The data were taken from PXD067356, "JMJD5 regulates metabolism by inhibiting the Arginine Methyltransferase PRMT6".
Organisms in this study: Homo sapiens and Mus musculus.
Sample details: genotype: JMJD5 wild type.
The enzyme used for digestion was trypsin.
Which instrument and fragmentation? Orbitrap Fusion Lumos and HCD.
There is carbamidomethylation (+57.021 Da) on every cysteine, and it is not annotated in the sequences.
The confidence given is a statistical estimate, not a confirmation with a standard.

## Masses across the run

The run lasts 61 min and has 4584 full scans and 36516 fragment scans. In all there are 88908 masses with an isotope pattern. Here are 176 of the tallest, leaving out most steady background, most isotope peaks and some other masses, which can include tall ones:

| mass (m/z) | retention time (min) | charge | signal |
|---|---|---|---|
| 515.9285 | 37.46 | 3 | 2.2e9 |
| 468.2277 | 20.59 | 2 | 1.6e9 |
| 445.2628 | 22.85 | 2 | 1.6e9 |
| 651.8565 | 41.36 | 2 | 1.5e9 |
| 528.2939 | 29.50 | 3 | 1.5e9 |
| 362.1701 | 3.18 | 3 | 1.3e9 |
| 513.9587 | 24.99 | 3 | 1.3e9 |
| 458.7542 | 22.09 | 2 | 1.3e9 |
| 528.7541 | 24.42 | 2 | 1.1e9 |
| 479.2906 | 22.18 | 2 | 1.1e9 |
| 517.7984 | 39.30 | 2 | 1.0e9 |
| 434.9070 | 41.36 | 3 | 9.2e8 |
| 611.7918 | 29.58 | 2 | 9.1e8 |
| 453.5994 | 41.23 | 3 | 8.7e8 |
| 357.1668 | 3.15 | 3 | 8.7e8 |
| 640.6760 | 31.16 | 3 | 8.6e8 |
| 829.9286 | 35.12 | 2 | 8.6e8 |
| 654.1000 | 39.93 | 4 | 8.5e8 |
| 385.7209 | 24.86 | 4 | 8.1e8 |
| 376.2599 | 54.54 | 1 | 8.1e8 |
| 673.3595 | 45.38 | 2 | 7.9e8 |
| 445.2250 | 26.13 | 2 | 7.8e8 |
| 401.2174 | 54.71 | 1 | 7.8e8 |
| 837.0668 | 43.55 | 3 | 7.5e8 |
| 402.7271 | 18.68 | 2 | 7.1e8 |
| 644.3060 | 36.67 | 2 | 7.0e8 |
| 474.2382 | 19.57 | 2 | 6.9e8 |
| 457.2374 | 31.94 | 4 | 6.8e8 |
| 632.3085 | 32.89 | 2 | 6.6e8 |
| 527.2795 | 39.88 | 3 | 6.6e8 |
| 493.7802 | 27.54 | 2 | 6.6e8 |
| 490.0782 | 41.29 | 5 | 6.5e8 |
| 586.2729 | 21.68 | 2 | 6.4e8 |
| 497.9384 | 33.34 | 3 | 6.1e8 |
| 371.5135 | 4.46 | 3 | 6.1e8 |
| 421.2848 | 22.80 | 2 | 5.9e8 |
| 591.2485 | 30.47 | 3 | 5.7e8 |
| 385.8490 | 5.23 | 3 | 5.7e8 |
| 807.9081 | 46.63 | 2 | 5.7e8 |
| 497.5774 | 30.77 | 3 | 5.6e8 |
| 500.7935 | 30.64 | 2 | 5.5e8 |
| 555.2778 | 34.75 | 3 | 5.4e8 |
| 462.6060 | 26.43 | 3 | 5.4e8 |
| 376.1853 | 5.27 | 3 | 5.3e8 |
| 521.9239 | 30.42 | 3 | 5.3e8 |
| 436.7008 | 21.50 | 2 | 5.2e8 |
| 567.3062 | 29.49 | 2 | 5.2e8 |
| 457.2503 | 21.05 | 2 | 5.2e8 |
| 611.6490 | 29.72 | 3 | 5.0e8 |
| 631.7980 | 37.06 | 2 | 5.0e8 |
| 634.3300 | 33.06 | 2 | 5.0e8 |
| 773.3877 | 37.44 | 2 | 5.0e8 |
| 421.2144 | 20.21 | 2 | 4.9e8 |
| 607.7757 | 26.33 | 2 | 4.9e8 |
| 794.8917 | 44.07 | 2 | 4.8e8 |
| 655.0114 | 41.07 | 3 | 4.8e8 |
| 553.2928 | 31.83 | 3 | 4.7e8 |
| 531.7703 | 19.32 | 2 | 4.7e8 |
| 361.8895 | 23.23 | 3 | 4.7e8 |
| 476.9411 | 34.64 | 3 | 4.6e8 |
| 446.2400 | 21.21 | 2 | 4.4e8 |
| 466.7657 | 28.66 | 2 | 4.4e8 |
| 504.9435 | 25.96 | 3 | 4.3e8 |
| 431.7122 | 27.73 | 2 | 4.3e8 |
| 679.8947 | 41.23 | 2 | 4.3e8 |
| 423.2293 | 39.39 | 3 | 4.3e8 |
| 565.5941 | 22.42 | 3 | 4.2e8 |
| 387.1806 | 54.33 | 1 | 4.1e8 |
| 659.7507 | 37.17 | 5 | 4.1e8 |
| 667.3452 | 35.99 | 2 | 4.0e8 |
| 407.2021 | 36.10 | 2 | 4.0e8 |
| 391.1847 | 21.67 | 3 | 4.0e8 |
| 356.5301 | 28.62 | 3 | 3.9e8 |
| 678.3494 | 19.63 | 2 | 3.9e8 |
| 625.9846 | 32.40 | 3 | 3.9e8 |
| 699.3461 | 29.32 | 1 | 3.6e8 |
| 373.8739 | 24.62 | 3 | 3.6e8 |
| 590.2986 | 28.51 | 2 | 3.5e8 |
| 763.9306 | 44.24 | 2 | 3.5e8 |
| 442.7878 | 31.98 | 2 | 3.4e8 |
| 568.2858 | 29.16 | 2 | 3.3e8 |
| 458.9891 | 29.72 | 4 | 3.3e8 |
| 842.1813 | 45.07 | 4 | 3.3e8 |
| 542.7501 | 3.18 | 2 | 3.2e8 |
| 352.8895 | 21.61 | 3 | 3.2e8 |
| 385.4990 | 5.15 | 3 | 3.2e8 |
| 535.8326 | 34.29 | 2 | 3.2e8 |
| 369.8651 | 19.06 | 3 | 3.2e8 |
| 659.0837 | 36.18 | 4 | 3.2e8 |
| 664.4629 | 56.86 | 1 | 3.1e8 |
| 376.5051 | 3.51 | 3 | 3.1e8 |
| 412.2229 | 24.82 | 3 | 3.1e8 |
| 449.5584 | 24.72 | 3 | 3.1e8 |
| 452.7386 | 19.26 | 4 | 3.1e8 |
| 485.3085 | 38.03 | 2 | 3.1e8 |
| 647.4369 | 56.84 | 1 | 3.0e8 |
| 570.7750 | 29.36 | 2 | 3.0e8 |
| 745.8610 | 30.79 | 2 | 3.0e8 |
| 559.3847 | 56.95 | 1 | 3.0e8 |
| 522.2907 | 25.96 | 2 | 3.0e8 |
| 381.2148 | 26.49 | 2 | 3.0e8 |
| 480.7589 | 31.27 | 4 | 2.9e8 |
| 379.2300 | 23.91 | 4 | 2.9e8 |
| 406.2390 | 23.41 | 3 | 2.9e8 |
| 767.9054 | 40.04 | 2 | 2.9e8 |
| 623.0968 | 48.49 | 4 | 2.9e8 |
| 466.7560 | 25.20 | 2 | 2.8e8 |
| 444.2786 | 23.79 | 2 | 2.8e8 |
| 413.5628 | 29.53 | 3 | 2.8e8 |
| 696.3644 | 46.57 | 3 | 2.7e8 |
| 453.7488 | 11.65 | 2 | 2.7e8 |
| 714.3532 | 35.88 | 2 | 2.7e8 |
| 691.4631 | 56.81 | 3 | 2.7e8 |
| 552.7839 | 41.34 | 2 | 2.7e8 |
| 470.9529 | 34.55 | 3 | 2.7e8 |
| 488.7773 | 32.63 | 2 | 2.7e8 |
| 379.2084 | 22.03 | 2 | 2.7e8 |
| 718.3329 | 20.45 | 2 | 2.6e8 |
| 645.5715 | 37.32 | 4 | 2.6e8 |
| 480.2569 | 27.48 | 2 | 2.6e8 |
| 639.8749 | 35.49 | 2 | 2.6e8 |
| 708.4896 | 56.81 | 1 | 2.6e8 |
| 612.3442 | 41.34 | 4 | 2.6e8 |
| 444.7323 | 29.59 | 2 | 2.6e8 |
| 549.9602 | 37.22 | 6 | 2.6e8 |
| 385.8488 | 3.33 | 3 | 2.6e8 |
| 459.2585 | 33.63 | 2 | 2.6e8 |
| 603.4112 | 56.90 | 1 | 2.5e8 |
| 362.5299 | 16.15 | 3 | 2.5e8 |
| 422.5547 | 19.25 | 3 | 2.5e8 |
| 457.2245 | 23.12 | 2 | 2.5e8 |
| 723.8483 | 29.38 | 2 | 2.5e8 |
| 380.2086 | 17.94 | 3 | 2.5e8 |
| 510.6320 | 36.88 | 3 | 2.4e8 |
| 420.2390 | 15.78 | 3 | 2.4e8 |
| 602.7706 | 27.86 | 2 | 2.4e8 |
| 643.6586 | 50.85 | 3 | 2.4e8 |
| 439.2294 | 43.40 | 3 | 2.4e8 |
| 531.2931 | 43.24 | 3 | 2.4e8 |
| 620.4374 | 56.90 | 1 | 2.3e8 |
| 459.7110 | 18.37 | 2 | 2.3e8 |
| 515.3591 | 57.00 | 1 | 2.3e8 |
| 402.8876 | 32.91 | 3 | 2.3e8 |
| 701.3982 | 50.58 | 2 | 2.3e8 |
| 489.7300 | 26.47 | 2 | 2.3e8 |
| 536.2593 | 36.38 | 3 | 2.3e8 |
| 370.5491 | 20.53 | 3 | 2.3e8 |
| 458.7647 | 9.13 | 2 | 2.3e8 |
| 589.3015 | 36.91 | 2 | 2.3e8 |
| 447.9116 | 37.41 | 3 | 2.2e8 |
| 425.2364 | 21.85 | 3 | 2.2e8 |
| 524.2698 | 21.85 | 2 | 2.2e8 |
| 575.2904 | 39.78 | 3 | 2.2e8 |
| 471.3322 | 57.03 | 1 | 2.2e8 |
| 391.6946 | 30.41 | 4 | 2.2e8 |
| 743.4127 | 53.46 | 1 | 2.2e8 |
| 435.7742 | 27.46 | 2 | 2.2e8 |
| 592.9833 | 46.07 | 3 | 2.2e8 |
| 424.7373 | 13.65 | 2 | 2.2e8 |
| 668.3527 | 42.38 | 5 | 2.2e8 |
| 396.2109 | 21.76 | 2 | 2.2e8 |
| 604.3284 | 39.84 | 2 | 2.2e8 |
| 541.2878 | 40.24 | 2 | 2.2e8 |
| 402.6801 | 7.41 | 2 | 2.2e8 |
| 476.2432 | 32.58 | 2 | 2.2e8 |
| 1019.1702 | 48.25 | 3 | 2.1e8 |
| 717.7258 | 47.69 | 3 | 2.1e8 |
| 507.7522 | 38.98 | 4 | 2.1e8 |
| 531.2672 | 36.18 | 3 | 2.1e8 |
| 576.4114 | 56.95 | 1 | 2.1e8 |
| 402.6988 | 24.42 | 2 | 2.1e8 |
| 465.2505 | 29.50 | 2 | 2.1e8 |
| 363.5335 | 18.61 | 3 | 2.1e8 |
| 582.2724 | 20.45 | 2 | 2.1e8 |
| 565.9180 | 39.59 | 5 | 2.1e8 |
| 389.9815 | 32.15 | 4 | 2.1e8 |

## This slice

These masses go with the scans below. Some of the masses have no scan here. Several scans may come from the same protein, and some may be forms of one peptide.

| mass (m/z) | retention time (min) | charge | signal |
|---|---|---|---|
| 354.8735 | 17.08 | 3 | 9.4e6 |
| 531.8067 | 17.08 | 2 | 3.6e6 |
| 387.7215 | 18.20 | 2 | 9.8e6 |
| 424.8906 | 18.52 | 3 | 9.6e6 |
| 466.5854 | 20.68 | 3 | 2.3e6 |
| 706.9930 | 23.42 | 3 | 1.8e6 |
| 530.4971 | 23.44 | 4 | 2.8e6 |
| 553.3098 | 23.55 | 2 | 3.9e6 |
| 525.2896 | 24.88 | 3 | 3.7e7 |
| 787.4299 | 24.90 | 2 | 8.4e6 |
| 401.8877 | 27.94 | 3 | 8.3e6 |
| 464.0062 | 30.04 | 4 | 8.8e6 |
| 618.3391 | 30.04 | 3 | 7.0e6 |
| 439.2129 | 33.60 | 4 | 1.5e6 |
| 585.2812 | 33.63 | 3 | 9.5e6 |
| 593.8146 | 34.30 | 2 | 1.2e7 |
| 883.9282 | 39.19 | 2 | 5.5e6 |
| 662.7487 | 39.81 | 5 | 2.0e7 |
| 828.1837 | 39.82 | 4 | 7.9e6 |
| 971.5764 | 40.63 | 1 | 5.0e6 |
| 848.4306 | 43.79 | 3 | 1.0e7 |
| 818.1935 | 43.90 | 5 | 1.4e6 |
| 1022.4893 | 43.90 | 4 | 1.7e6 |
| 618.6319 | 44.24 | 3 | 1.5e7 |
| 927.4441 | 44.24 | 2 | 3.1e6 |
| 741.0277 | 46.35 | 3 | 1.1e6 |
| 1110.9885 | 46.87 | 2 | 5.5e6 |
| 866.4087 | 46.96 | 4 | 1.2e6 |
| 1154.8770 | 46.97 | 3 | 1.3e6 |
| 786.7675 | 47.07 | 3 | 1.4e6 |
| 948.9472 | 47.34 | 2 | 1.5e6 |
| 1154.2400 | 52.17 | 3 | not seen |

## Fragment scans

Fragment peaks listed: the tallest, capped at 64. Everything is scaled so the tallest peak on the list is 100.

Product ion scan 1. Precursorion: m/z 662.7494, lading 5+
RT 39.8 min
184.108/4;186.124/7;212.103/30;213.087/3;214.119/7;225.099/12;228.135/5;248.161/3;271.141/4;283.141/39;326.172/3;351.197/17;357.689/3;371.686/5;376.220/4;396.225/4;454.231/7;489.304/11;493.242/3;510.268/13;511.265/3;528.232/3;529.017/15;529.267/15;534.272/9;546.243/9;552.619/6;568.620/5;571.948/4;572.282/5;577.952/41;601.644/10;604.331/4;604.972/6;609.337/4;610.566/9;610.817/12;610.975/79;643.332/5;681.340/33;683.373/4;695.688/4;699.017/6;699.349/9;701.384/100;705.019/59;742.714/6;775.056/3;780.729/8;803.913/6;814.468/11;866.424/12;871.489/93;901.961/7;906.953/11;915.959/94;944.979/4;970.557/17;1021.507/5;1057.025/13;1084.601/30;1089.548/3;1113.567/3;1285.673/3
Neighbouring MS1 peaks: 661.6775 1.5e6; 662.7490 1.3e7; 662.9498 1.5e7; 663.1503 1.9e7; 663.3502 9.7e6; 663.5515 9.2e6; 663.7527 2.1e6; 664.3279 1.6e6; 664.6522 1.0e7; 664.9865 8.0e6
ID: HSPSHPVGPKPHLDNMVPNALNVGLPDLQTK
Est. probability: 99%
Other contenders: none in contention
Identified fragments:
m/z 701.384: y6
m/z 915.959: b17^2
m/z 871.489: y8
m/z 610.975: b17^3
m/z 705.019: b20^3
m/z 577.952: b16^3
m/z 283.141: int PNA
m/z 681.340: b19^3
m/z 212.103: int PN
m/z 1084.601: y10
m/z 970.557: y9
m/z 351.197: y6^2
m/z 510.268: int PNALN
m/z 1057.025: b20^2
m/z 866.424: b16^2
m/z 225.099: b2
m/z 489.304: y4
m/z 814.468: y7
m/z 906.953: b17-H2O^2
m/z 546.243: b5
m/z 534.272: b15^3
m/z 780.729: b22^3
m/z 186.124: int NV-CO
m/z 214.119: int NV
m/z 454.231: int PDLQ
m/z 742.714: b21^3
m/z 228.135: int LN
m/z 371.686: b7^2
m/z 643.332: b18^3
m/z 1021.507: b19^2
m/z 271.141: int NVG
m/z 683.373: y6-H2O
m/z 376.220: y3
m/z 396.225: int PNAL
m/z 604.331: y5
m/z 609.337: int PNALNV
m/z 184.108: int PN-CO
m/z 1113.567: b21^2
m/z 528.232: b5-H2O
m/z 248.161: y2
m/z 326.172: int LPD
m/z 213.087: int PD

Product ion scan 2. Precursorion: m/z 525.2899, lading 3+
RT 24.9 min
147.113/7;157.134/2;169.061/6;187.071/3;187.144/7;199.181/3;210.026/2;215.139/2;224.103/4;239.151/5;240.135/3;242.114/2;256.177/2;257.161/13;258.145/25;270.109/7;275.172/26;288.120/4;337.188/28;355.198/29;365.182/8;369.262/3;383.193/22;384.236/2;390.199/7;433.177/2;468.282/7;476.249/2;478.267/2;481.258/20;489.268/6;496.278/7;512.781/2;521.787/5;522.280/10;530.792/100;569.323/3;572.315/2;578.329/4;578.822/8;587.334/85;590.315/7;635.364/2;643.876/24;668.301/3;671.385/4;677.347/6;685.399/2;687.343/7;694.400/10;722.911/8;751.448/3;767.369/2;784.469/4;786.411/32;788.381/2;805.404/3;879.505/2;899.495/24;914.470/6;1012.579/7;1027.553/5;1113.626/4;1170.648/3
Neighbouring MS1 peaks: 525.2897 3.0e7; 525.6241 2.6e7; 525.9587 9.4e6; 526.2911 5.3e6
ID: EGTLIVRQSTVDQK
Est. probability: 99%
Other contenders: none in contention
Identified fragments:
m/z 530.792: y9^2
m/z 587.334: y10^2
m/z 275.172: y2
m/z 258.145: y2-NH3
m/z 643.876: y11^2
m/z 383.193: b4-H2O
m/z 481.258: y8^2
m/z 257.161: y2-H2O
m/z 694.400: y12^2
m/z 522.280: y9-NH3^2
m/z 578.822: y10-NH3^2
m/z 722.911: y13^2
m/z 147.113: y1
m/z 270.109: b3-H2O
m/z 590.315: y5
m/z 390.199: y3
m/z 187.144: int TL-CO
m/z 496.278: b5-H2O
m/z 489.268: y4
m/z 677.347: y6
m/z 169.061: b2-H2O
m/z 521.787: y9-H2O^2
m/z 578.329: y10-H2O^2
m/z 288.120: b3
m/z 805.404: y7
m/z 369.262: int IVR
m/z 751.448: b7-H2O
m/z 187.071: b2
m/z 635.364: y11-NH3^2
m/z 384.236: int VRQ
m/z 256.177: int VR
m/z 788.381: y7-NH3
m/z 215.139: int TL
m/z 879.505: b8-H2O
m/z 685.399: y12-H2O^2

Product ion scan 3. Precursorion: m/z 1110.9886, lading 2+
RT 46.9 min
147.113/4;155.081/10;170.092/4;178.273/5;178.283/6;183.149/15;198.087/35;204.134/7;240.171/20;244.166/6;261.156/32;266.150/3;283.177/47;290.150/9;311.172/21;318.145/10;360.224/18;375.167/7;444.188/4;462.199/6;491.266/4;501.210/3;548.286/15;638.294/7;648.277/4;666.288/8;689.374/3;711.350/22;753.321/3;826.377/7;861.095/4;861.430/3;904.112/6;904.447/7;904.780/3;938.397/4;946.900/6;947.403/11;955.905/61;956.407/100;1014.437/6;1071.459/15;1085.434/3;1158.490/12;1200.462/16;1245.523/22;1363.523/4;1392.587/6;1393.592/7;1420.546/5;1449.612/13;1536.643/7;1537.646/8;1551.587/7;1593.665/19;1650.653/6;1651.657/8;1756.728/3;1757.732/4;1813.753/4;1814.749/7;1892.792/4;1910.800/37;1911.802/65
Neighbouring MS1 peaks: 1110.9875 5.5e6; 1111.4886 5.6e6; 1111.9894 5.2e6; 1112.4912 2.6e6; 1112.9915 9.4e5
ID: [Carbamyl]-GPIPGYGSGFSSGGMDYGMVGGK
Est. probability: 80%
Other contenders: none in contention
Identified fragments:
m/z 956.407: y20^2+i
m/z 1911.802: y20+i
m/z 955.905: y20^2
m/z 283.177: a3
m/z 1910.800: y20
m/z 198.087: b2
m/z 261.156: y3
m/z 1245.523: y13
m/z 711.350: y7
m/z 311.172: b3
m/z 1593.665: y17
m/z 360.224: y4
m/z 1071.459: y11
m/z 548.286: y6
m/z 1449.612: y15
m/z 1158.490: y12
m/z 947.403: y20-H2O^2+i
m/z 155.081: int PG
m/z 318.145: int PGY
m/z 1537.646: y16+i
m/z 1536.643: y16
m/z 826.377: y8
m/z 1393.592: y14+i
m/z 375.167: int PGYG
m/z 1814.749: y19+i
m/z 204.134: y2
m/z 1392.587: y14
m/z 1014.437: y10
m/z 946.900: y20-H2O^2
m/z 462.199: int PGYGS
m/z 491.266: y5
m/z 170.092: a2
m/z 1757.732: y18+i
m/z 1813.753: y19
m/z 1892.792: y20-H2O
m/z 147.113: y1
m/z 1756.728: y18

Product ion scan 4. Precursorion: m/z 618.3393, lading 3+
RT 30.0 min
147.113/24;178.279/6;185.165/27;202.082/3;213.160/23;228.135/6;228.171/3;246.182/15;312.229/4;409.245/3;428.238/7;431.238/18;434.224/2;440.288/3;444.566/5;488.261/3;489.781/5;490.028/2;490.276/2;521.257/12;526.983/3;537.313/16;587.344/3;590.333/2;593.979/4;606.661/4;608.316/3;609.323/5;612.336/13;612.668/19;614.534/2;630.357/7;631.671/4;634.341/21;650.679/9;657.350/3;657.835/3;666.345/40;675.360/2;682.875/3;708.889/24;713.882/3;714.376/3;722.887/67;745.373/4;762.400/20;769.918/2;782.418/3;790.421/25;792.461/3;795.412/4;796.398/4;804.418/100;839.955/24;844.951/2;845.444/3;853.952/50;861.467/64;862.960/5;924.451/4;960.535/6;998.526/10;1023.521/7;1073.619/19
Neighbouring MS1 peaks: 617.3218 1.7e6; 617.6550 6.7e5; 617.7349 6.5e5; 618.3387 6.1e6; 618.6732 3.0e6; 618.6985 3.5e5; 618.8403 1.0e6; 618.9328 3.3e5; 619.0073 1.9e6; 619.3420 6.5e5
ID: QDRITRYQGVNLYVK
Est. probability: 99%
Other contenders: none in contention
Identified fragments:
m/z 804.418: b13^2
m/z 722.887: b12^2
m/z 853.952: b14^2
m/z 666.345: b11^2
m/z 147.113: y1
m/z 612.668: parent-NH3^3
m/z 537.313: y13^3
m/z 246.182: y2
m/z 612.336: parent-H2O^3
m/z 228.135: int NL
m/z 609.323: b10^2
m/z 795.412: b13-H2O^2
m/z 409.245: y3
m/z 714.376: b12-NH3^2
m/z 657.835: b11-NH3^2
m/z 845.444: b14-NH3^2
m/z 792.461: y7
m/z 228.171: y2-H2O
m/z 713.882: b12-H2O^2
m/z 844.951: b14-H2O^2

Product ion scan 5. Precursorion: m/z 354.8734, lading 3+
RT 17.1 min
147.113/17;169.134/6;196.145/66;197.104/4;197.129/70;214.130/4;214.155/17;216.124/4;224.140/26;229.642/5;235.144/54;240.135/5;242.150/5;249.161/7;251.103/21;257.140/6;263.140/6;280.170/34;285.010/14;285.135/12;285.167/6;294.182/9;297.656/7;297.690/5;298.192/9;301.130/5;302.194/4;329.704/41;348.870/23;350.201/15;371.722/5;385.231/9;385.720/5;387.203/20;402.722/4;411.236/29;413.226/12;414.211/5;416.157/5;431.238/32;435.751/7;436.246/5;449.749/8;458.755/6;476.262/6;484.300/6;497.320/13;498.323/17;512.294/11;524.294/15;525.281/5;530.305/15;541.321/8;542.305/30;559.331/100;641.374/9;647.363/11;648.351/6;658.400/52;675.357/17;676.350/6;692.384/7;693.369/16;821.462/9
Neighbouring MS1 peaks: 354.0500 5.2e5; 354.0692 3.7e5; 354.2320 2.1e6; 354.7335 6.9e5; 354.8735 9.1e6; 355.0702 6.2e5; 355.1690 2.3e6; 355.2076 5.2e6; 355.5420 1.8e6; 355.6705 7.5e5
ID: QIYVGRAQK
Est. probability: 99%
Other contenders: none in contention
Identified fragments:
m/z 559.331: y5
m/z 235.144: int YV-CO
m/z 658.400: y6
m/z 329.704: y6^2
m/z 280.170: y5^2
m/z 542.305: y5-NH3
m/z 411.236: y7^2
m/z 224.140: b2-H2O
m/z 348.870: parent-H2O^3
m/z 387.203: b3-H2O
m/z 214.155: a2
m/z 147.113: y1
m/z 350.201: b6-H2O^2
m/z 413.226: int GRAQ
m/z 641.374: y6-NH3
m/z 821.462: y7
m/z 449.749: b8-H2O^2
m/z 458.755: b8^2
m/z 263.140: int YV
m/z 476.262: int YVGR
m/z 484.300: y4-H2O
m/z 285.167: int GRA
m/z 242.150: b2
m/z 385.720: b7-H2O^2
m/z 214.130: int GR
m/z 402.722: y7-NH3^2

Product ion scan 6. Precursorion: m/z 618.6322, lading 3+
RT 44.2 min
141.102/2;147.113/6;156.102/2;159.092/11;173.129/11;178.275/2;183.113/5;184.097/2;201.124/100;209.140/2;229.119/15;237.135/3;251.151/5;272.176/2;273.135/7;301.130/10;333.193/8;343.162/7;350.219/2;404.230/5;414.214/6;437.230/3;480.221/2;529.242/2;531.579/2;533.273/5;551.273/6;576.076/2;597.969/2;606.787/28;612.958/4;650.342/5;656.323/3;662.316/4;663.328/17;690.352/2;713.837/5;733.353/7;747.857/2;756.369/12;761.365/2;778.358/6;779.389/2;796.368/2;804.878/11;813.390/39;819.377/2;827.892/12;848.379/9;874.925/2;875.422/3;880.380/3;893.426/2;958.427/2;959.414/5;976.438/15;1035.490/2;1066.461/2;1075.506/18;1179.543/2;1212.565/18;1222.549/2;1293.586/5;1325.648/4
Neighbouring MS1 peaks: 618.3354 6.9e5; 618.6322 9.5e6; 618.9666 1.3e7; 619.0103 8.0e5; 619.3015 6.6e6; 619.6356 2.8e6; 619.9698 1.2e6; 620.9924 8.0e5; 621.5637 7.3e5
ID: DLNWIHVQDAEEAWK
Est. probability: 99%
Other contenders: none in contention
Identified fragments:
m/z 201.124: a2
m/z 813.390: y13^2
m/z 606.787: y10^2
m/z 1075.506: y9
m/z 1212.565: y10
m/z 663.328: y11^2
m/z 976.438: y8
m/z 229.119: b2
m/z 756.369: y12^2
m/z 159.092: W immonium
m/z 804.878: y13-NH3^2
m/z 301.130: int NW
m/z 848.379: y7
m/z 333.193: y2
m/z 273.135: int NW-CO
m/z 733.353: y6
m/z 343.162: b3
m/z 414.214: int LNW
m/z 147.113: y1
m/z 551.273: int NWIH
m/z 251.151: int IH
m/z 404.230: y3
m/z 533.273: y4
m/z 959.414: y8-NH3
m/z 612.958: parent-NH3^3
m/z 662.316: y5
m/z 1325.648: y11
m/z 437.230: int WIH
m/z 237.135: int HV
m/z 350.219: int IHV
m/z 480.221: int HVQD
m/z 747.857: y12-NH3^2
m/z 209.140: int HV-CO
m/z 958.427: y8-H2O
m/z 779.389: b6
m/z 529.242: b4

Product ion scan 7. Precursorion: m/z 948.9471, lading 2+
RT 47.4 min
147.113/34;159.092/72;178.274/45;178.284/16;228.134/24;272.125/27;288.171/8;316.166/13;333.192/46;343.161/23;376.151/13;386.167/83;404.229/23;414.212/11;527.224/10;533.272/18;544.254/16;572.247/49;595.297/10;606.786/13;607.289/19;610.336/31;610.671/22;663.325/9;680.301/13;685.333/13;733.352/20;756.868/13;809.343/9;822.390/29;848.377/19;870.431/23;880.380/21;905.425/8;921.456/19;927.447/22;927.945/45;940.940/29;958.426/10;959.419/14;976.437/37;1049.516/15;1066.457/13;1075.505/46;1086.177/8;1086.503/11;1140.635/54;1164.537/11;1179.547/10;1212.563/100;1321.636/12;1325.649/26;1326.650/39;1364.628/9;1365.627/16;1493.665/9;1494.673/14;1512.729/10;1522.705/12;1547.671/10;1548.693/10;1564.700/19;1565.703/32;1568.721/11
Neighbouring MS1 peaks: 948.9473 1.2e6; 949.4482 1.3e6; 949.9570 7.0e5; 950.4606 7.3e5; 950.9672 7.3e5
Relative to scan 6, this peptide measures about 43.00 Da heavier. The peaks in common include scan 6's y6, y7, y8, y9, y10, y10^2, y11 and y11^2. Shifted by that mass: scan 6's b2 to 272.125, b3 to 386.167, b4 to 572.247, b6 to 822.390.
ID: [Carbamyl]-DLNWIHVQDAEEAWK
Est. probability: 85%
Other contenders: none in contention
Identified fragments:
m/z 1212.563: y10
m/z 386.167: b3
m/z 159.092: W immonium
m/z 572.247: b4
m/z 333.192: y2
m/z 1075.505: y9
m/z 1326.650: y11+i
m/z 976.437: y8
m/z 147.113: y1
m/z 1565.703: b13+i
m/z 822.390: b6
m/z 272.125: b2
m/z 1325.649: y11
m/z 228.134: int LN
m/z 404.229: y3
m/z 343.161: int VQD
m/z 733.352: y6
m/z 607.289: y10^2+i
m/z 848.377: y7
m/z 921.456: b7
m/z 1564.700: b13
m/z 533.272: y4
m/z 544.254: a4
m/z 1049.516: b8
m/z 1494.673: b12+i
m/z 959.419: y8-NH3
m/z 316.166: y2-NH3
m/z 606.786: y10^2
m/z 685.333: b5
m/z 1164.537: b9
m/z 414.212: int LNW
m/z 958.426: y8-H2O
m/z 1547.671: b13-NH3
m/z 1364.628: b11
m/z 1493.665: b12
m/z 663.325: y11^2

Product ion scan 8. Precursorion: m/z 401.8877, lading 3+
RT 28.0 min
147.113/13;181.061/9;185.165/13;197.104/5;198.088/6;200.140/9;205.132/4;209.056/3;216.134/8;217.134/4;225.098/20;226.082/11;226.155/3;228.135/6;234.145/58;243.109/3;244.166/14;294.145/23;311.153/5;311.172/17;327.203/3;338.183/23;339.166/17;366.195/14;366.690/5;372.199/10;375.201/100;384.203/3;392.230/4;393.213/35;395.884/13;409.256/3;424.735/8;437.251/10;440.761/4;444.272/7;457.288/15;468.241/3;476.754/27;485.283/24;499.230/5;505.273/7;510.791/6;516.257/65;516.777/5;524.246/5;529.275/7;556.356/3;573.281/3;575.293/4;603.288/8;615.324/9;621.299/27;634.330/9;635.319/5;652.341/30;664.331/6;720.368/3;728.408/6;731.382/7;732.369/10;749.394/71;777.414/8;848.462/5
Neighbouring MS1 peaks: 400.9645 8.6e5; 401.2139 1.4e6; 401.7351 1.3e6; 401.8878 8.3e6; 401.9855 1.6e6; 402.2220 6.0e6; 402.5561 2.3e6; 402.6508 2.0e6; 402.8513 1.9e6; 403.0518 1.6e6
ID: QNLVPFRDSK
Est. probability: 99%
Other contenders: none in contention
Identified fragments:
m/z 375.201: y6^2
m/z 749.394: y6
m/z 516.257: int PFRD
m/z 234.145: y2
m/z 652.341: y5
m/z 476.754: b8-H2O^2
m/z 338.183: b3-H2O
m/z 225.098: b2-H2O
m/z 339.166: b3-NH3
m/z 366.195: y6-H2O^2
m/z 395.884: parent-H2O^3
m/z 147.113: y1
m/z 226.082: b2-NH3
m/z 437.251: b4-H2O
m/z 732.369: y6-NH3
m/z 634.330: y5-H2O
m/z 200.140: int NL-CO
m/z 603.288: int PFRDS
m/z 424.735: y7^2
m/z 216.134: y2-H2O
m/z 529.275: b9^2
m/z 505.273: y4
m/z 731.382: y6-H2O
m/z 228.135: int NL
m/z 366.690: y6-NH3^2
m/z 848.462: y7
m/z 635.319: y5-NH3
m/z 243.109: b2
m/z 327.203: int NLV

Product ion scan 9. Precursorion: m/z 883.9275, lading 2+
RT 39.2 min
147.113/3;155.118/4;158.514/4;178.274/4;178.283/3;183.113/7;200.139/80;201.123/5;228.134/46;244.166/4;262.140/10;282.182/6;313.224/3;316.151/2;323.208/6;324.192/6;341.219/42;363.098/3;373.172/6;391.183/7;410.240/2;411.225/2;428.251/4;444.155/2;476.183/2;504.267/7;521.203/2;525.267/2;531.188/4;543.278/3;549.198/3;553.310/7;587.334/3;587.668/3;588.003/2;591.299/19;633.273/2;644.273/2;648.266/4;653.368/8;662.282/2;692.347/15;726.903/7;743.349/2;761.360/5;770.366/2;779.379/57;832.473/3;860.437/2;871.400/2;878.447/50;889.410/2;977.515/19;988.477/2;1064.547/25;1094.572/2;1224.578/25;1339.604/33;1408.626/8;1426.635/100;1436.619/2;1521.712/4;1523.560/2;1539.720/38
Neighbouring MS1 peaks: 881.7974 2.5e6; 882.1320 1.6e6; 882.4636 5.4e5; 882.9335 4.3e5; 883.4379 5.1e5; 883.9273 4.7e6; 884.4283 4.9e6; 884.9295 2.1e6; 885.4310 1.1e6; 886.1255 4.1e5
ID: NLLSDCSVVSTSLEDK
Est. probability: 99%
Other contenders: none in contention
Identified fragments:
m/z 1426.635: y13
m/z 200.139: a2
m/z 779.379: y7
m/z 878.447: y8
m/z 228.134: b2
m/z 341.219: b3
m/z 1539.720: y14
m/z 1339.604: y12
m/z 1064.547: y10
m/z 1224.578: y11
m/z 977.515: y9
m/z 591.299: y5
m/z 692.347: y6
m/z 262.140: y2
m/z 1408.626: y13-H2O
m/z 504.267: y4
m/z 183.113: int LS-H2O
m/z 391.183: y3
m/z 324.192: b3-NH3
m/z 323.208: b3-H2O
m/z 373.172: y3-H2O
m/z 201.123: int LS
m/z 428.251: b4
m/z 1521.712: y14-H2O
m/z 543.278: b5
m/z 363.098: int SDC
m/z 147.113: y1
m/z 313.224: a3
m/z 871.400: b8-H2O
m/z 889.410: b8
m/z 860.437: y8-H2O
m/z 316.151: int LSD
m/z 411.225: b4-NH3
m/z 410.240: b4-H2O
m/z 988.477: b9
m/z 770.366: y14^2
m/z 525.267: b5-H2O
m/z 476.183: int LSDC

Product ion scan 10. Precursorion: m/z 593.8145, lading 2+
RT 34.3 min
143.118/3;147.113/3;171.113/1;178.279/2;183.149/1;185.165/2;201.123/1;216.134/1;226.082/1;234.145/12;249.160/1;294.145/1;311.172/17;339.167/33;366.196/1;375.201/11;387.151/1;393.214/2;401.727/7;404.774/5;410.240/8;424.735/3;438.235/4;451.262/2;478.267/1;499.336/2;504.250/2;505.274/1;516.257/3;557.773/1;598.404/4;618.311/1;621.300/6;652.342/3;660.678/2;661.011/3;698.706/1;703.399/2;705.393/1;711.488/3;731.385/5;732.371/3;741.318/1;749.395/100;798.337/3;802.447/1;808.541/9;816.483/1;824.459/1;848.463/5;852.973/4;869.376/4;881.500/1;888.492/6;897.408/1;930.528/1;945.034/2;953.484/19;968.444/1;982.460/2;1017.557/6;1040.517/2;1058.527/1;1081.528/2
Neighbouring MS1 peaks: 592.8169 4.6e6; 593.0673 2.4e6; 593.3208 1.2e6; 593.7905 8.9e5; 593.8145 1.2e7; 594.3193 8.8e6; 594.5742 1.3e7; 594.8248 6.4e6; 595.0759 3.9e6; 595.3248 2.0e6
Against scan 8, the neutral mass is about 17.03 Da lighter. Shared peaks include that scan's y1, y2, y4, y5, y6, y6^2, y7 and y7^2. Moved by the same mass: scan 8's b2 to 226.082.
ID: [Gln->pyro-Glu]-QNLVPFRDSK
Est. probability: 99%
Other contenders: none in contention
Identified fragments:
m/z 749.395: y6
m/z 339.167: b3
m/z 953.484: b8
m/z 311.172: a3
m/z 234.145: y2
m/z 375.201: y6^2
m/z 410.240: a4
m/z 731.385: y6-H2O
m/z 848.463: y7
m/z 438.235: b4
m/z 732.371: y6-NH3
m/z 652.342: y5
m/z 516.257: int PFRD
m/z 424.735: y7^2
m/z 147.113: y1
m/z 1040.517: b9
m/z 226.082: b2
m/z 505.274: y4
m/z 216.134: y2-H2O
m/z 366.196: y6-H2O^2
Further peaks fit a co-eluting peptide: AGEEVIAGPERENDVPLVVRPK (4+), giving b4 387.151, y4 499.336, y5 598.404, y6 711.488, y7 808.541

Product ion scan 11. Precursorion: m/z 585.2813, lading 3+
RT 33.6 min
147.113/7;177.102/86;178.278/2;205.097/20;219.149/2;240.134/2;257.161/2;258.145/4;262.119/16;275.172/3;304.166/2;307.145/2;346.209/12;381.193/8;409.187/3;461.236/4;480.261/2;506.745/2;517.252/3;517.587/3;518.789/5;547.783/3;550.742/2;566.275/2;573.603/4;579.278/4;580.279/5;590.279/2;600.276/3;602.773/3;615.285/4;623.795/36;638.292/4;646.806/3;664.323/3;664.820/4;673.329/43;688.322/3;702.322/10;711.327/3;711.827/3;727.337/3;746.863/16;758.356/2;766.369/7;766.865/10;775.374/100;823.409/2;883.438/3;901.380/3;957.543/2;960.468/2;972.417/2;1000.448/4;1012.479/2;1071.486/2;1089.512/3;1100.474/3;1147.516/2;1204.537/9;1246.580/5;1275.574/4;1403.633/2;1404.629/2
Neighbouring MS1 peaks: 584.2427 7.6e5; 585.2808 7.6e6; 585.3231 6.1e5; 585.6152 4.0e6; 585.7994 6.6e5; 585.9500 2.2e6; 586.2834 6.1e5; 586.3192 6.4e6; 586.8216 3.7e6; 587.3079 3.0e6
ID: GFGFVSFERHEDAQK
Est. probability: 99%
Other contenders: none in contention
Identified fragments:
m/z 775.374: y13^2
m/z 177.102: a2
m/z 673.329: y11^2
m/z 623.795: y10^2
m/z 205.097: b2
m/z 262.119: b3
m/z 746.863: y12^2
m/z 346.209: y3
m/z 766.865: y13-NH3^2
m/z 381.193: a4
m/z 766.369: y13-H2O^2
m/z 147.113: y1
m/z 580.279: y9^2
m/z 1246.580: y10
m/z 461.236: y4
m/z 664.820: y11-NH3^2
m/z 579.278: parent-H2O^3
m/z 258.145: y2-NH3
m/z 615.285: y10-NH3^2
m/z 727.337: y6
m/z 517.587: y13^3+i
m/z 664.323: y11-H2O^2
m/z 275.172: y2
m/z 409.187: b4
m/z 883.438: y7
m/z 517.252: y13^3
m/z 257.161: y2-H2O
m/z 566.275: y14^3
m/z 304.166: int GFV
m/z 1012.479: y8
m/z 590.279: y5
m/z 506.745: y8^2

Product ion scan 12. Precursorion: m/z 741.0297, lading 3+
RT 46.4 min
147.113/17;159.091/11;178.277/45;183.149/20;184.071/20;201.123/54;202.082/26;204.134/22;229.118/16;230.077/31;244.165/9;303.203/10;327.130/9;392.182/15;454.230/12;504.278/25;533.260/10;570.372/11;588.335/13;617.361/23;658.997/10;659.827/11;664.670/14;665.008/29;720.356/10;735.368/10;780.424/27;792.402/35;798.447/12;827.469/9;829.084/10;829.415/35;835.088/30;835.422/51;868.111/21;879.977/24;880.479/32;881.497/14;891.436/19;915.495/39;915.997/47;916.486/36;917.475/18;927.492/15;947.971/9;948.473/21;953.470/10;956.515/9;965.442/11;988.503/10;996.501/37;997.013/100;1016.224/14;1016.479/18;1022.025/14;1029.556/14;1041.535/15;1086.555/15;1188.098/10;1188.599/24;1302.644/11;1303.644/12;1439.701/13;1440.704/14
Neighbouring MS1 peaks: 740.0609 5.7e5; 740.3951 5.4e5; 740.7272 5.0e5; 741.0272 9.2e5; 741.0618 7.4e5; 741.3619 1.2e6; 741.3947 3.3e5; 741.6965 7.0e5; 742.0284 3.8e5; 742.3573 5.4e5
ID: NDPLNEVHNFNFYLSNVGK
Est. probability: 99%
Other contenders: none in contention
Identified fragments:
m/z 996.501: y17^2
m/z 230.077: b2
m/z 665.008: y17^3+i
m/z 780.424: y7
m/z 202.082: a2
m/z 504.278: y5
m/z 1188.599: y10
m/z 617.361: y6
m/z 204.134: y2
m/z 891.436: y15^2
m/z 147.113: y1
m/z 1041.535: y9
m/z 927.492: y8
m/z 1440.704: y12+i
m/z 664.670: y17^3
m/z 1439.701: y12
m/z 1303.644: y11+i
m/z 454.230: int PLNE
m/z 1302.644: y11
m/z 720.356: y12^2
m/z 303.203: y3
m/z 947.971: y16^2
m/z 327.130: b3

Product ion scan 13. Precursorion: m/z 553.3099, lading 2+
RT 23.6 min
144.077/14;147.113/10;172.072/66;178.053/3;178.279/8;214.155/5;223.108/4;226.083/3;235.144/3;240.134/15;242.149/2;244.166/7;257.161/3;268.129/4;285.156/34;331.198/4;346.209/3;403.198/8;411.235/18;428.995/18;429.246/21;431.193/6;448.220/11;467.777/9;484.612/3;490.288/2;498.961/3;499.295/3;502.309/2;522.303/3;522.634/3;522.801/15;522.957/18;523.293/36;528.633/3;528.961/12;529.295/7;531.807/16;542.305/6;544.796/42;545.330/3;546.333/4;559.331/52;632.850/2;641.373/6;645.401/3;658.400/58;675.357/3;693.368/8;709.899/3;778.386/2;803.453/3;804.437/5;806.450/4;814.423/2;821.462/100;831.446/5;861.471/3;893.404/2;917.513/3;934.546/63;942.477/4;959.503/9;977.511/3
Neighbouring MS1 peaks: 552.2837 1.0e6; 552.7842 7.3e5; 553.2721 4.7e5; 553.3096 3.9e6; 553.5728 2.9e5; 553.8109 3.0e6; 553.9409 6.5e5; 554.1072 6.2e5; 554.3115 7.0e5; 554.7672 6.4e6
Against scan 5, this peptide measures about 43.01 Da heavier. The peaks in common include that scan's y1, y5, y6, y7 and y7^2. Shifted by that mass: that scan's b2 to 285.156.
ID: [Carbamyl]-QIYVGRAQK
Est. probability: 85%
Other contenders: none in contention
Identified fragments:
m/z 821.462: y7
m/z 172.072: b1
m/z 934.546: y8
m/z 658.400: y6
m/z 559.331: y5
m/z 544.796: parent-NH3^2
m/z 285.156: b2
m/z 411.235: y7^2
m/z 144.077: a1
m/z 448.220: b3
m/z 147.113: y1
m/z 959.503: b8
m/z 467.777: y8^2
m/z 431.193: b3-NH3
m/z 641.373: y6-NH3
m/z 542.305: y5-NH3
m/z 804.437: y7-NH3
m/z 831.446: b7
m/z 942.477: b8-NH3
m/z 268.129: b2-NH3
m/z 803.453: a7
m/z 917.513: y8-NH3
m/z 257.161: a2
m/z 346.209: y3
m/z 502.309: y4
m/z 814.423: b7-NH3

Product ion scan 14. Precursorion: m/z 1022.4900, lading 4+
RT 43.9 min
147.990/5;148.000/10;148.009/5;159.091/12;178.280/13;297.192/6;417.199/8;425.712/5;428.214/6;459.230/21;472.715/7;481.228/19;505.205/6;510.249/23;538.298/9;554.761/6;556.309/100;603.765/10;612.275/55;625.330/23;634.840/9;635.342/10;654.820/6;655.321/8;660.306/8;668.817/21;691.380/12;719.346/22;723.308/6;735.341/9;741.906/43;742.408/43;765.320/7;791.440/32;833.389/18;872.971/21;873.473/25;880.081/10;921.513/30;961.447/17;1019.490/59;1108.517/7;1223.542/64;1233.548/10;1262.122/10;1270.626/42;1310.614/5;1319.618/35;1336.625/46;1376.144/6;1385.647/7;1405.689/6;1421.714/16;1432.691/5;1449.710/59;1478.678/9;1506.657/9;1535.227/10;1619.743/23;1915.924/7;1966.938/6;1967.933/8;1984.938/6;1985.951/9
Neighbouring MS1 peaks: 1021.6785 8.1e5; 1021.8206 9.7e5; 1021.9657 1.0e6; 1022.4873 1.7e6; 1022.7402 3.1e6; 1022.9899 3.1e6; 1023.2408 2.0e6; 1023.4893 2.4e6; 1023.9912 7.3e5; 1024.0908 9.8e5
ID: TRGGSPYNQFDIIPGDTLGGHTGPAGDSWLPAKS[Phospho]PPTNK
Est. probability: 90%
Other contenders: none in contention
Identified fragments:
m/z 556.309: y5
m/z 1223.542: b11
m/z 1449.710: b13
m/z 1019.490: y9
m/z 612.275: b11^2
m/z 1336.625: b12
m/z 1270.626: y26-H3PO4^2
m/z 1319.618: y26^2
m/z 921.513: y9-H3PO4
m/z 625.330: y6-H3PO4
m/z 510.249: y9^2
m/z 719.346: b7
m/z 459.230: b5
m/z 668.817: b12^2
m/z 481.228: b9^2
m/z 833.389: b8
m/z 961.447: b9
m/z 1421.714: a13
m/z 159.091: W immonium
m/z 603.765: b11-NH3^2
m/z 880.081: y26^3
m/z 538.298: y5-H2O
m/z 660.306: b12-NH3^2
m/z 417.199: b8^2
m/z 1915.924: b18-NH3
m/z 1108.517: b10
m/z 765.320: int PYNQFD
m/z 472.715: b9-NH3^2
m/z 723.308: y6
m/z 1405.689: y12
m/z 297.192: int PAK
m/z 554.761: b10^2
m/z 1984.938: y38-NH3^2
m/z 505.205: int NQFD
m/z 1310.614: y26-H2O^2
m/z 1432.691: y28^2

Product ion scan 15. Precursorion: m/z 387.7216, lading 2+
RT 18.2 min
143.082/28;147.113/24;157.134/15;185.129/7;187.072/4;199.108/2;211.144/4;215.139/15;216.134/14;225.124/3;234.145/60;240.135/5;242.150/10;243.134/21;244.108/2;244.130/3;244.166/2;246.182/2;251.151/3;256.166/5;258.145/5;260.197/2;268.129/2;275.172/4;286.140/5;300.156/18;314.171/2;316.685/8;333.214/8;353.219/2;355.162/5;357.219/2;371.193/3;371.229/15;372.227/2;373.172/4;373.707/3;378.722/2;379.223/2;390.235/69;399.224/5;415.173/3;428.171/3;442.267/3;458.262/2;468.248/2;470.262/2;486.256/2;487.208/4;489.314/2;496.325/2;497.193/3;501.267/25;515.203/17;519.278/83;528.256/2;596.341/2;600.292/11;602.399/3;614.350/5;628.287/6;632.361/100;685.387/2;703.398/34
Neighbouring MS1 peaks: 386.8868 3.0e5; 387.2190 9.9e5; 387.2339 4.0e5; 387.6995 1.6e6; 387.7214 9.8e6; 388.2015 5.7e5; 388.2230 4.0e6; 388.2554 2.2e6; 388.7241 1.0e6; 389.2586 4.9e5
ID: AALEGVSK
Est. probability: 99%
Other contenders: none in contention
Identified fragments:
m/z 632.361: y6
m/z 519.278: y5
m/z 390.235: y4
m/z 234.145: y2
m/z 703.398: y7
m/z 143.082: b2
m/z 501.267: y5-H2O
m/z 147.113: y1
m/z 243.134: int LE
m/z 300.156: int LEG
m/z 157.134: int AL-CO
m/z 215.139: int LE-CO
m/z 216.134: y2-H2O
m/z 333.214: y3
m/z 316.685: y6^2
m/z 185.129: int AL
m/z 256.166: b3
m/z 399.224: int LEGV
m/z 286.140: int EGV
m/z 614.350: y6-H2O
m/z 187.072: int EG
m/z 373.172: int EGVS
m/z 225.124: int LE-H2O
m/z 371.193: int ALEG
m/z 244.130: int GVS
m/z 372.227: y4-H2O
m/z 268.129: int EGV-H2O
m/z 685.387: y7-H2O
m/z 314.171: int ALE

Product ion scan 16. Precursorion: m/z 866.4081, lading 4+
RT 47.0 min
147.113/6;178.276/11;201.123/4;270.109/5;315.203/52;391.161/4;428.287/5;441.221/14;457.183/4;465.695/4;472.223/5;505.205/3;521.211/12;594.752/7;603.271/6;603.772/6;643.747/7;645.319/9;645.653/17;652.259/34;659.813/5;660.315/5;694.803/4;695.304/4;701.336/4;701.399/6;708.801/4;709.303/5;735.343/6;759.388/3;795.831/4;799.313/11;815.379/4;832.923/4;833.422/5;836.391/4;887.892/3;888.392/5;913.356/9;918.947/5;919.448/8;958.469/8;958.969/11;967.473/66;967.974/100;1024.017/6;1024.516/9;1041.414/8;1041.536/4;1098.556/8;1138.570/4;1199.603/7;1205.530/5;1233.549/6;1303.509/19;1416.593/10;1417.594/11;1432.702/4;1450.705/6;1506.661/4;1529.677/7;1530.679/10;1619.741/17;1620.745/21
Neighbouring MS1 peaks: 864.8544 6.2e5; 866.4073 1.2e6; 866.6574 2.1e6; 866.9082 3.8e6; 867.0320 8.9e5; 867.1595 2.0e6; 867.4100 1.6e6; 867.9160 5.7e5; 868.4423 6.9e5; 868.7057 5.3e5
ID: TRGGS[Phospho]PYNQFDIIPGDTLGGHTGPAGDSWLPAK
Est. probability: 95%
Other contenders: none in contention
Identified fragments:
m/z 967.974: y20^2+i
m/z 967.473: y20^2
m/z 315.203: y3
m/z 652.259: b11^2
m/z 1303.509: b11
m/z 645.653: y20^3+i
m/z 441.221: b5-H3PO4
m/z 521.211: b9^2
m/z 799.313: b7
m/z 958.969: y20-NH3^2
m/z 1417.594: b12+i
m/z 1416.593: b12
m/z 1530.679: b13+i
m/z 1024.516: y10-NH3
m/z 913.356: b8
m/z 645.319: y20^3
m/z 1041.414: b9
m/z 1098.556: y11
m/z 919.448: y19^2+i
m/z 958.469: y20-H2O^2
m/z 1529.677: b13
m/z 1199.603: y12
m/z 643.747: b11-NH3^2
m/z 701.399: y6
m/z 603.772: b11-H3PO4^2+i
m/z 603.271: b11-H3PO4^2
m/z 1024.017: y21^2
m/z 147.113: y1
m/z 1450.705: y15
m/z 660.315: b12-H3PO4^2+i
m/z 428.287: y4
m/z 918.947: y19^2
m/z 659.813: b12-H3PO4^2
m/z 709.303: b12^2+i
m/z 833.422: y17^2+i
m/z 270.109: int PGD
m/z 472.223: b9-H3PO4^2
m/z 1205.530: b11-H3PO4
m/z 815.379: b8-H3PO4
m/z 701.336: b7-H3PO4
m/z 201.123: y2-NH3
m/z 708.801: b12^2
m/z 832.923: y17^2
m/z 1041.536: y10
m/z 1432.702: y15-H2O
m/z 391.161: int QFD
m/z 457.183: b8^2
m/z 505.205: int NQFD

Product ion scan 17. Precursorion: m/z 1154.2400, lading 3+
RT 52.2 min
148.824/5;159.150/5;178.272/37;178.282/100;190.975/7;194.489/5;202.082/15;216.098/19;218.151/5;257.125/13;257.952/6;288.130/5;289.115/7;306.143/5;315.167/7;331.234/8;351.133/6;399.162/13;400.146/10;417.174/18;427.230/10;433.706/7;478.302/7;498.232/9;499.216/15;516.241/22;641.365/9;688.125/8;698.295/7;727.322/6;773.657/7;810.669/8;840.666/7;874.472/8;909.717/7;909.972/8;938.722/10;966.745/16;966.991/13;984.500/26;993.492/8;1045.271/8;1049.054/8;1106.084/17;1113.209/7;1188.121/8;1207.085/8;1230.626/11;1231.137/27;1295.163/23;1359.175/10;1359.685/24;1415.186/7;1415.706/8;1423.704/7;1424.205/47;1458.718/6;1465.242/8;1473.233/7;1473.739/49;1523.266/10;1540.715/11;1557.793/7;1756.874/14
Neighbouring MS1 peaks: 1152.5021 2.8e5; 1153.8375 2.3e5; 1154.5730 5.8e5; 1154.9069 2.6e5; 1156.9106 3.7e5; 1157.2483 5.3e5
ID: SNSQVVEEQSYLLNIAEVQAVSRCDYFLAK
Est. probability: 90%
Other contenders: none in contention
Identified fragments:
m/z 1231.137: y21^2+i
m/z 1359.685: y23^2+i
m/z 516.241: b5
m/z 417.174: b4
m/z 202.082: b2
m/z 499.216: b5-NH3
m/z 1756.874: y15
m/z 399.162: b4-H2O
m/z 1230.626: y21^2
m/z 400.146: b4-NH3
m/z 1359.175: y23^2
m/z 498.232: b5-H2O
m/z 641.365: y5
m/z 1049.054: y18^2
m/z 331.234: y3
m/z 315.167: int SQV
m/z 1423.704: y24^2
m/z 1473.233: y25^2
m/z 289.115: b3
m/z 1415.186: y24-NH3^2
m/z 478.302: y4
m/z 727.322: b7-NH3
m/z 218.151: y2

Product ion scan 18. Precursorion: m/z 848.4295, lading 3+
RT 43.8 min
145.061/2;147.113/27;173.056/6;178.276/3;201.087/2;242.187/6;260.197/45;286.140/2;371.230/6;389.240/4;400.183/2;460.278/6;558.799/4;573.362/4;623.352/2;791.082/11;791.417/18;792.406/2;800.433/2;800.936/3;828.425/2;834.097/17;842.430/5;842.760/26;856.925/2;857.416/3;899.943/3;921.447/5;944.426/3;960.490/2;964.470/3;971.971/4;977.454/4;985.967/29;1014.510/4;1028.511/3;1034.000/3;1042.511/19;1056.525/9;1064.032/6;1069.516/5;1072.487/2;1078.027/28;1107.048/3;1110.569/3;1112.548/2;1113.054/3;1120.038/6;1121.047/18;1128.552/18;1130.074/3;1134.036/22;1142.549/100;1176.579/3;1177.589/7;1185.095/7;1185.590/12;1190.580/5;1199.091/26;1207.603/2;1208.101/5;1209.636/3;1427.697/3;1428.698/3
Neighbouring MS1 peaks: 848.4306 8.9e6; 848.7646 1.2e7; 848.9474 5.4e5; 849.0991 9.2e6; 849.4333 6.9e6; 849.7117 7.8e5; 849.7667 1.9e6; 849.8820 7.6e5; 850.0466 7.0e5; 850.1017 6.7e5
ID: unknown

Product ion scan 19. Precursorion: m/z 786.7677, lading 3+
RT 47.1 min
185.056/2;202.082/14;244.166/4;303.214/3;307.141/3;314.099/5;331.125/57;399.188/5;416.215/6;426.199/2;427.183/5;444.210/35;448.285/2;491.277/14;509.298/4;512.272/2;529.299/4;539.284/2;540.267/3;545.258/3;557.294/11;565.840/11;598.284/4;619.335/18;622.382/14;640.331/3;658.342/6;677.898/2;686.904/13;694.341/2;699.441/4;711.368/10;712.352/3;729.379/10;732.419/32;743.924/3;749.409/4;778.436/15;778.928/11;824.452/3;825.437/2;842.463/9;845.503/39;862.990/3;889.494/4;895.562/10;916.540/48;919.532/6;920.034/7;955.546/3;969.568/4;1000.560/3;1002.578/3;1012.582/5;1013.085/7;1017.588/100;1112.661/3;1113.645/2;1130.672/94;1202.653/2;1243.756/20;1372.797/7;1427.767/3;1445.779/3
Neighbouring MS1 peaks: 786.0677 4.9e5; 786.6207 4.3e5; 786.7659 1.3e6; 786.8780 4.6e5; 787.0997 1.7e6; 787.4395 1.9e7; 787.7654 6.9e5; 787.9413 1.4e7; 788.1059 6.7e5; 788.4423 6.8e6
ID: GGGYSVLIREGLTCPVGIALTPK
Est. probability: 90%
Other contenders: none in contention
Identified fragments:
m/z 895.562: y9
m/z 920.034: y17^2+i
m/z 1013.085: y19^2+i
m/z 919.532: y17^2
m/z 1012.582: y19^2
m/z 244.166: y2
m/z 699.441: y7
m/z 862.990: y16^2
m/z 448.285: y9^2
m/z 1202.653: b12

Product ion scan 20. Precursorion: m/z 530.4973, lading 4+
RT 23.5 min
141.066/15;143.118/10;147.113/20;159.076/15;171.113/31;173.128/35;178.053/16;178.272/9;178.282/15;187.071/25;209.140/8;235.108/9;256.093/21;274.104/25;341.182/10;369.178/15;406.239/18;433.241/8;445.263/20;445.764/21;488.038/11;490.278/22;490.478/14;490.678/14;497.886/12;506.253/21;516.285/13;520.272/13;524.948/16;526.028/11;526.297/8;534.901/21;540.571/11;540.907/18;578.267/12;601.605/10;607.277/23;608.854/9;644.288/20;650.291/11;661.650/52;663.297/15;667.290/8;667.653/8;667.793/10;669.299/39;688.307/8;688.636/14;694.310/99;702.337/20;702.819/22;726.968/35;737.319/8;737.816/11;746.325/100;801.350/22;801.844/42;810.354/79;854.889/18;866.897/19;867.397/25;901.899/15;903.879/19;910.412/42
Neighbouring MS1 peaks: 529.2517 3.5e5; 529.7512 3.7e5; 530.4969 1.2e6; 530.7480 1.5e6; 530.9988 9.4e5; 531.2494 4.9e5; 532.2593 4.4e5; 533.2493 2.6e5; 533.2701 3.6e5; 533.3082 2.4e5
ID: LGESLQSAERACCHSTGAGK
Est. probability: 99%
Other contenders: none in contention
Identified fragments:
m/z 746.325: y14^2
m/z 810.354: y15^2
m/z 910.412: y17^2
m/z 801.844: y15-NH3^2
m/z 669.299: y19^3
m/z 171.113: b2
m/z 867.397: y16^2+i
m/z 274.104: int GES
m/z 187.071: int GE
m/z 607.277: y17^3
m/z 801.350: y15-H2O^2
m/z 256.093: int GES-H2O
m/z 147.113: y1
m/z 866.897: y16^2
m/z 540.907: y15^3+i
m/z 369.178: b4-H2O
m/z 141.066: int SA-H2O
m/z 901.899: y17-NH3^2
m/z 159.076: int SA
m/z 520.272: y6
m/z 497.886: y14^3
m/z 578.267: y16^3
m/z 650.291: y18^3
m/z 737.816: y14-NH3^2
m/z 540.571: y15^3
m/z 143.118: a2
m/z 667.793: y12^2+i
m/z 667.290: y12^2
m/z 433.241: y5
m/z 737.319: y14-H2O^2

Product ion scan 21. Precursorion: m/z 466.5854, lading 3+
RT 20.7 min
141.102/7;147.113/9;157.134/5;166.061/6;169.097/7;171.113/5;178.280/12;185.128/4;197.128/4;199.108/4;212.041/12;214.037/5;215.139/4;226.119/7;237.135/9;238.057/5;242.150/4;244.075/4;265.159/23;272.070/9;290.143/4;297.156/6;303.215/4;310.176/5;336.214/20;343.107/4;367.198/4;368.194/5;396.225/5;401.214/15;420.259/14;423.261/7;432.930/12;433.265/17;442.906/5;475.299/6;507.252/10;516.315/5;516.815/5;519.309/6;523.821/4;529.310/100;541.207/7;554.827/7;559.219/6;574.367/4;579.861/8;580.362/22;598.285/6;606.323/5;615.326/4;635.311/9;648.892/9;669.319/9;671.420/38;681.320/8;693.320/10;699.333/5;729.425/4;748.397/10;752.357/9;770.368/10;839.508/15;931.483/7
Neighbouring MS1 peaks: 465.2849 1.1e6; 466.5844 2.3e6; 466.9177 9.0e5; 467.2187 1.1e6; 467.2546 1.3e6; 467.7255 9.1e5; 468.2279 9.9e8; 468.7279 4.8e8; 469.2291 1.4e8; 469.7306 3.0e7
ID: APQAVSDTVPERK
Est. probability: 99%
Other contenders: none in contention
Identified fragments:
m/z 529.310: y4
m/z 265.159: y4^2
m/z 770.368: b8
m/z 669.319: b7
m/z 752.357: b8-H2O
m/z 147.113: y1
m/z 141.102: a2
m/z 931.483: y8
m/z 169.097: b2
m/z 297.156: b3
m/z 598.285: int PQAVSD
m/z 368.194: b4
m/z 442.906: y12^3
m/z 396.225: int PQAV
m/z 606.323: y11-H2O^2
m/z 729.425: y6
m/z 303.215: y2
m/z 615.326: y11^2

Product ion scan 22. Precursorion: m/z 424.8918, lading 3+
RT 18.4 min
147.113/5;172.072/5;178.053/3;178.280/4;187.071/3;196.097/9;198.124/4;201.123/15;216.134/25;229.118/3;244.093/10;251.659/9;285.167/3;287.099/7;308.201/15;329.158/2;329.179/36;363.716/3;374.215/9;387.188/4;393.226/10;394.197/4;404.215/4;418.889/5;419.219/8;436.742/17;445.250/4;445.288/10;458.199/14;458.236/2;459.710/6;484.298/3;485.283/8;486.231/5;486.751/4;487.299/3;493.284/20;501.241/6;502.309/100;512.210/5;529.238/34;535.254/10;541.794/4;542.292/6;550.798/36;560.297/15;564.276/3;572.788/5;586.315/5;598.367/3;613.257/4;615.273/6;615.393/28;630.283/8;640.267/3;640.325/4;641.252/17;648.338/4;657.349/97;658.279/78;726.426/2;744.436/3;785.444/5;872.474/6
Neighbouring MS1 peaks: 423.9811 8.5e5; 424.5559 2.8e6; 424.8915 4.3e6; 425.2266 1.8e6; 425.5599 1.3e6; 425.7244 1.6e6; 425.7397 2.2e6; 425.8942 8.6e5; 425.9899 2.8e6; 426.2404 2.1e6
ID: [Carbamyl]-EREAELGARAK
Est. probability: 70%
Other contenders: none in contention
Identified fragments:
m/z 502.309: y5
m/z 658.279: b5
m/z 529.238: b4
m/z 615.393: y6
m/z 641.252: b5-NH3
m/z 201.123: y2-NH3
m/z 308.201: y6^2
m/z 458.199: b3
m/z 445.288: y4
m/z 251.659: y5^2
m/z 485.283: y5-NH3
m/z 630.283: a5
m/z 419.219: parent-NH3^3
m/z 501.241: a4
m/z 486.231: int REAE
m/z 418.889: parent-H2O^3
m/z 147.113: y1
m/z 512.210: b4-NH3
m/z 363.716: y7-H2O^2
m/z 285.167: int GAR
m/z 598.367: y6-NH3
m/z 640.267: b5-H2O
m/z 744.436: y7
m/z 726.426: y7-H2O
m/z 329.158: b2

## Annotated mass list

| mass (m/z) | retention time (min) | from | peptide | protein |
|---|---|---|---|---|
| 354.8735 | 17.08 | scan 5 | QIYVGRAQK | PABPC1 (or a close relative) |
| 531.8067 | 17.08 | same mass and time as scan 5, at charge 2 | QIYVGRAQK | PABPC1 (or a close relative) |
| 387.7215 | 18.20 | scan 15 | AALEGVSK | TRIM32 |
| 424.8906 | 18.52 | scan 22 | [Carbamyl]-EREAELGARAK (uncertain) | PABPC1 (or a close relative), if the peptide is right |
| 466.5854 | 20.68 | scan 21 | APQAVSDTVPERK | ELL2 |
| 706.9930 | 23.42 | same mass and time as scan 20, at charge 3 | LGESLQSAERACCHSTGAGK | KIF20A |
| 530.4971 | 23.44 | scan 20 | LGESLQSAERACCHSTGAGK | KIF20A |
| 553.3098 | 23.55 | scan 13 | [Carbamyl]-QIYVGRAQK | PABPC1 (or a close relative) |
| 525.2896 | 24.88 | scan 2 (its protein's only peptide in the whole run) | EGTLIVRQSTVDQK | MAP4K4 (or a close relative) (rests on one peptide) |
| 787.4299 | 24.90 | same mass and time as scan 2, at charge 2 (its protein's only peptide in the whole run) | EGTLIVRQSTVDQK | MAP4K4 (or a close relative) (rests on one peptide) |
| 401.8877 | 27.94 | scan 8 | QNLVPFRDSK | KIF20A |
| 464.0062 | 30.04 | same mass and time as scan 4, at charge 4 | QDRITRYQGVNLYVK | PABPC1 |
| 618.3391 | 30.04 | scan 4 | QDRITRYQGVNLYVK | PABPC1 |
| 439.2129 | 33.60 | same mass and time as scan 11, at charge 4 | GFGFVSFERHEDAQK | PABPC1 (or a close relative) |
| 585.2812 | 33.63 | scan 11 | GFGFVSFERHEDAQK | PABPC1 (or a close relative) |
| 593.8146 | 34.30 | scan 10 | [Gln->pyro-Glu]-QNLVPFRDSK | KIF20A |
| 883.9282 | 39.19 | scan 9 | NLLSDCSVVSTSLEDK | KIF20A |
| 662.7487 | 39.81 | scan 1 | HSPSHPVGPKPHLDNMVPNALNVGLPDLQTK | TNRC6B |
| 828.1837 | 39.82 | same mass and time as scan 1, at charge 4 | HSPSHPVGPKPHLDNMVPNALNVGLPDLQTK | TNRC6B |
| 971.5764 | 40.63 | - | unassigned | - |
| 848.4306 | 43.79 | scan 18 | unassigned | - |
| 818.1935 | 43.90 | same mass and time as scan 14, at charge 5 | TRGGSPYNQFDIIPGDTLGGHTGPAGDSWLPAKS[Phospho]PPTNK | TNRC6B |
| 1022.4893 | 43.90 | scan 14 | TRGGSPYNQFDIIPGDTLGGHTGPAGDSWLPAKS[Phospho]PPTNK | TNRC6B |
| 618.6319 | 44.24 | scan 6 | DLNWIHVQDAEEAWK | KIF20A |
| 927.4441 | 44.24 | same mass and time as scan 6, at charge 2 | DLNWIHVQDAEEAWK | KIF20A |
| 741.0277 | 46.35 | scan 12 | NDPLNEVHNFNFYLSNVGK | ELL2 |
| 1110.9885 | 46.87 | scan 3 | [Carbamyl]-GPIPGYGSGFSSGGMDYGMVGGK (uncertain) | TNRC6B, if the peptide is right |
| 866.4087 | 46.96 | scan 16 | TRGGS[Phospho]PYNQFDIIPGDTLGGHTGPAGDSWLPAK | TNRC6B |
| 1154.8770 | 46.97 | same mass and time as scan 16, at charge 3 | TRGGS[Phospho]PYNQFDIIPGDTLGGHTGPAGDSWLPAK | TNRC6B |
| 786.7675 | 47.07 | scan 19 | GGGYSVLIREGLTCPVGIALTPK | TRIM32 |
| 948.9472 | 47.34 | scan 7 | [Carbamyl]-DLNWIHVQDAEEAWK | KIF20A |
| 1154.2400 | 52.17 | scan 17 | SNSQVVEEQSYLLNIAEVQAVSRCDYFLAK | TRIM32 |

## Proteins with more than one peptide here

- Scans 1, 14 and 16: 3 peptides of Trinucleotide repeat-containing gene 6B protein (TNRC6B, Q9UPQ9). These scans cover residues 1335-1365 and 1428-1466 of its 1833 residues. Scan 3 may belong here too.
- Scans 4, 5, 11 and 13: 3 peptides of Polyadenylate-binding protein 1 (PABPC1, P11940). These scans cover residues 232-246, 260-268 and 285-299 of its 636 residues. 2 of the peptides could also come from a close relative. Scan 22 may belong here too.
- Scans 6, 7, 8, 9, 10 and 20: 4 peptides of Kinesin-like protein KIF20A (KIF20A, O95235). These scans cover residues 38-53, 343-357, 454-463 and 751-770 of its 890 residues.
- Scans 12 and 21: 2 peptides of RNA polymerase II elongation factor ELL2 (ELL2, O00472). These scans cover residues 72-90 and 169-181 of its 640 residues.
- Scans 15, 17 and 19: 3 peptides of E3 ubiquitin-protein ligase TRIM32 (TRIM32, Q13049). These scans cover residues 168-175, 216-245 and 605-627 of its 653 residues.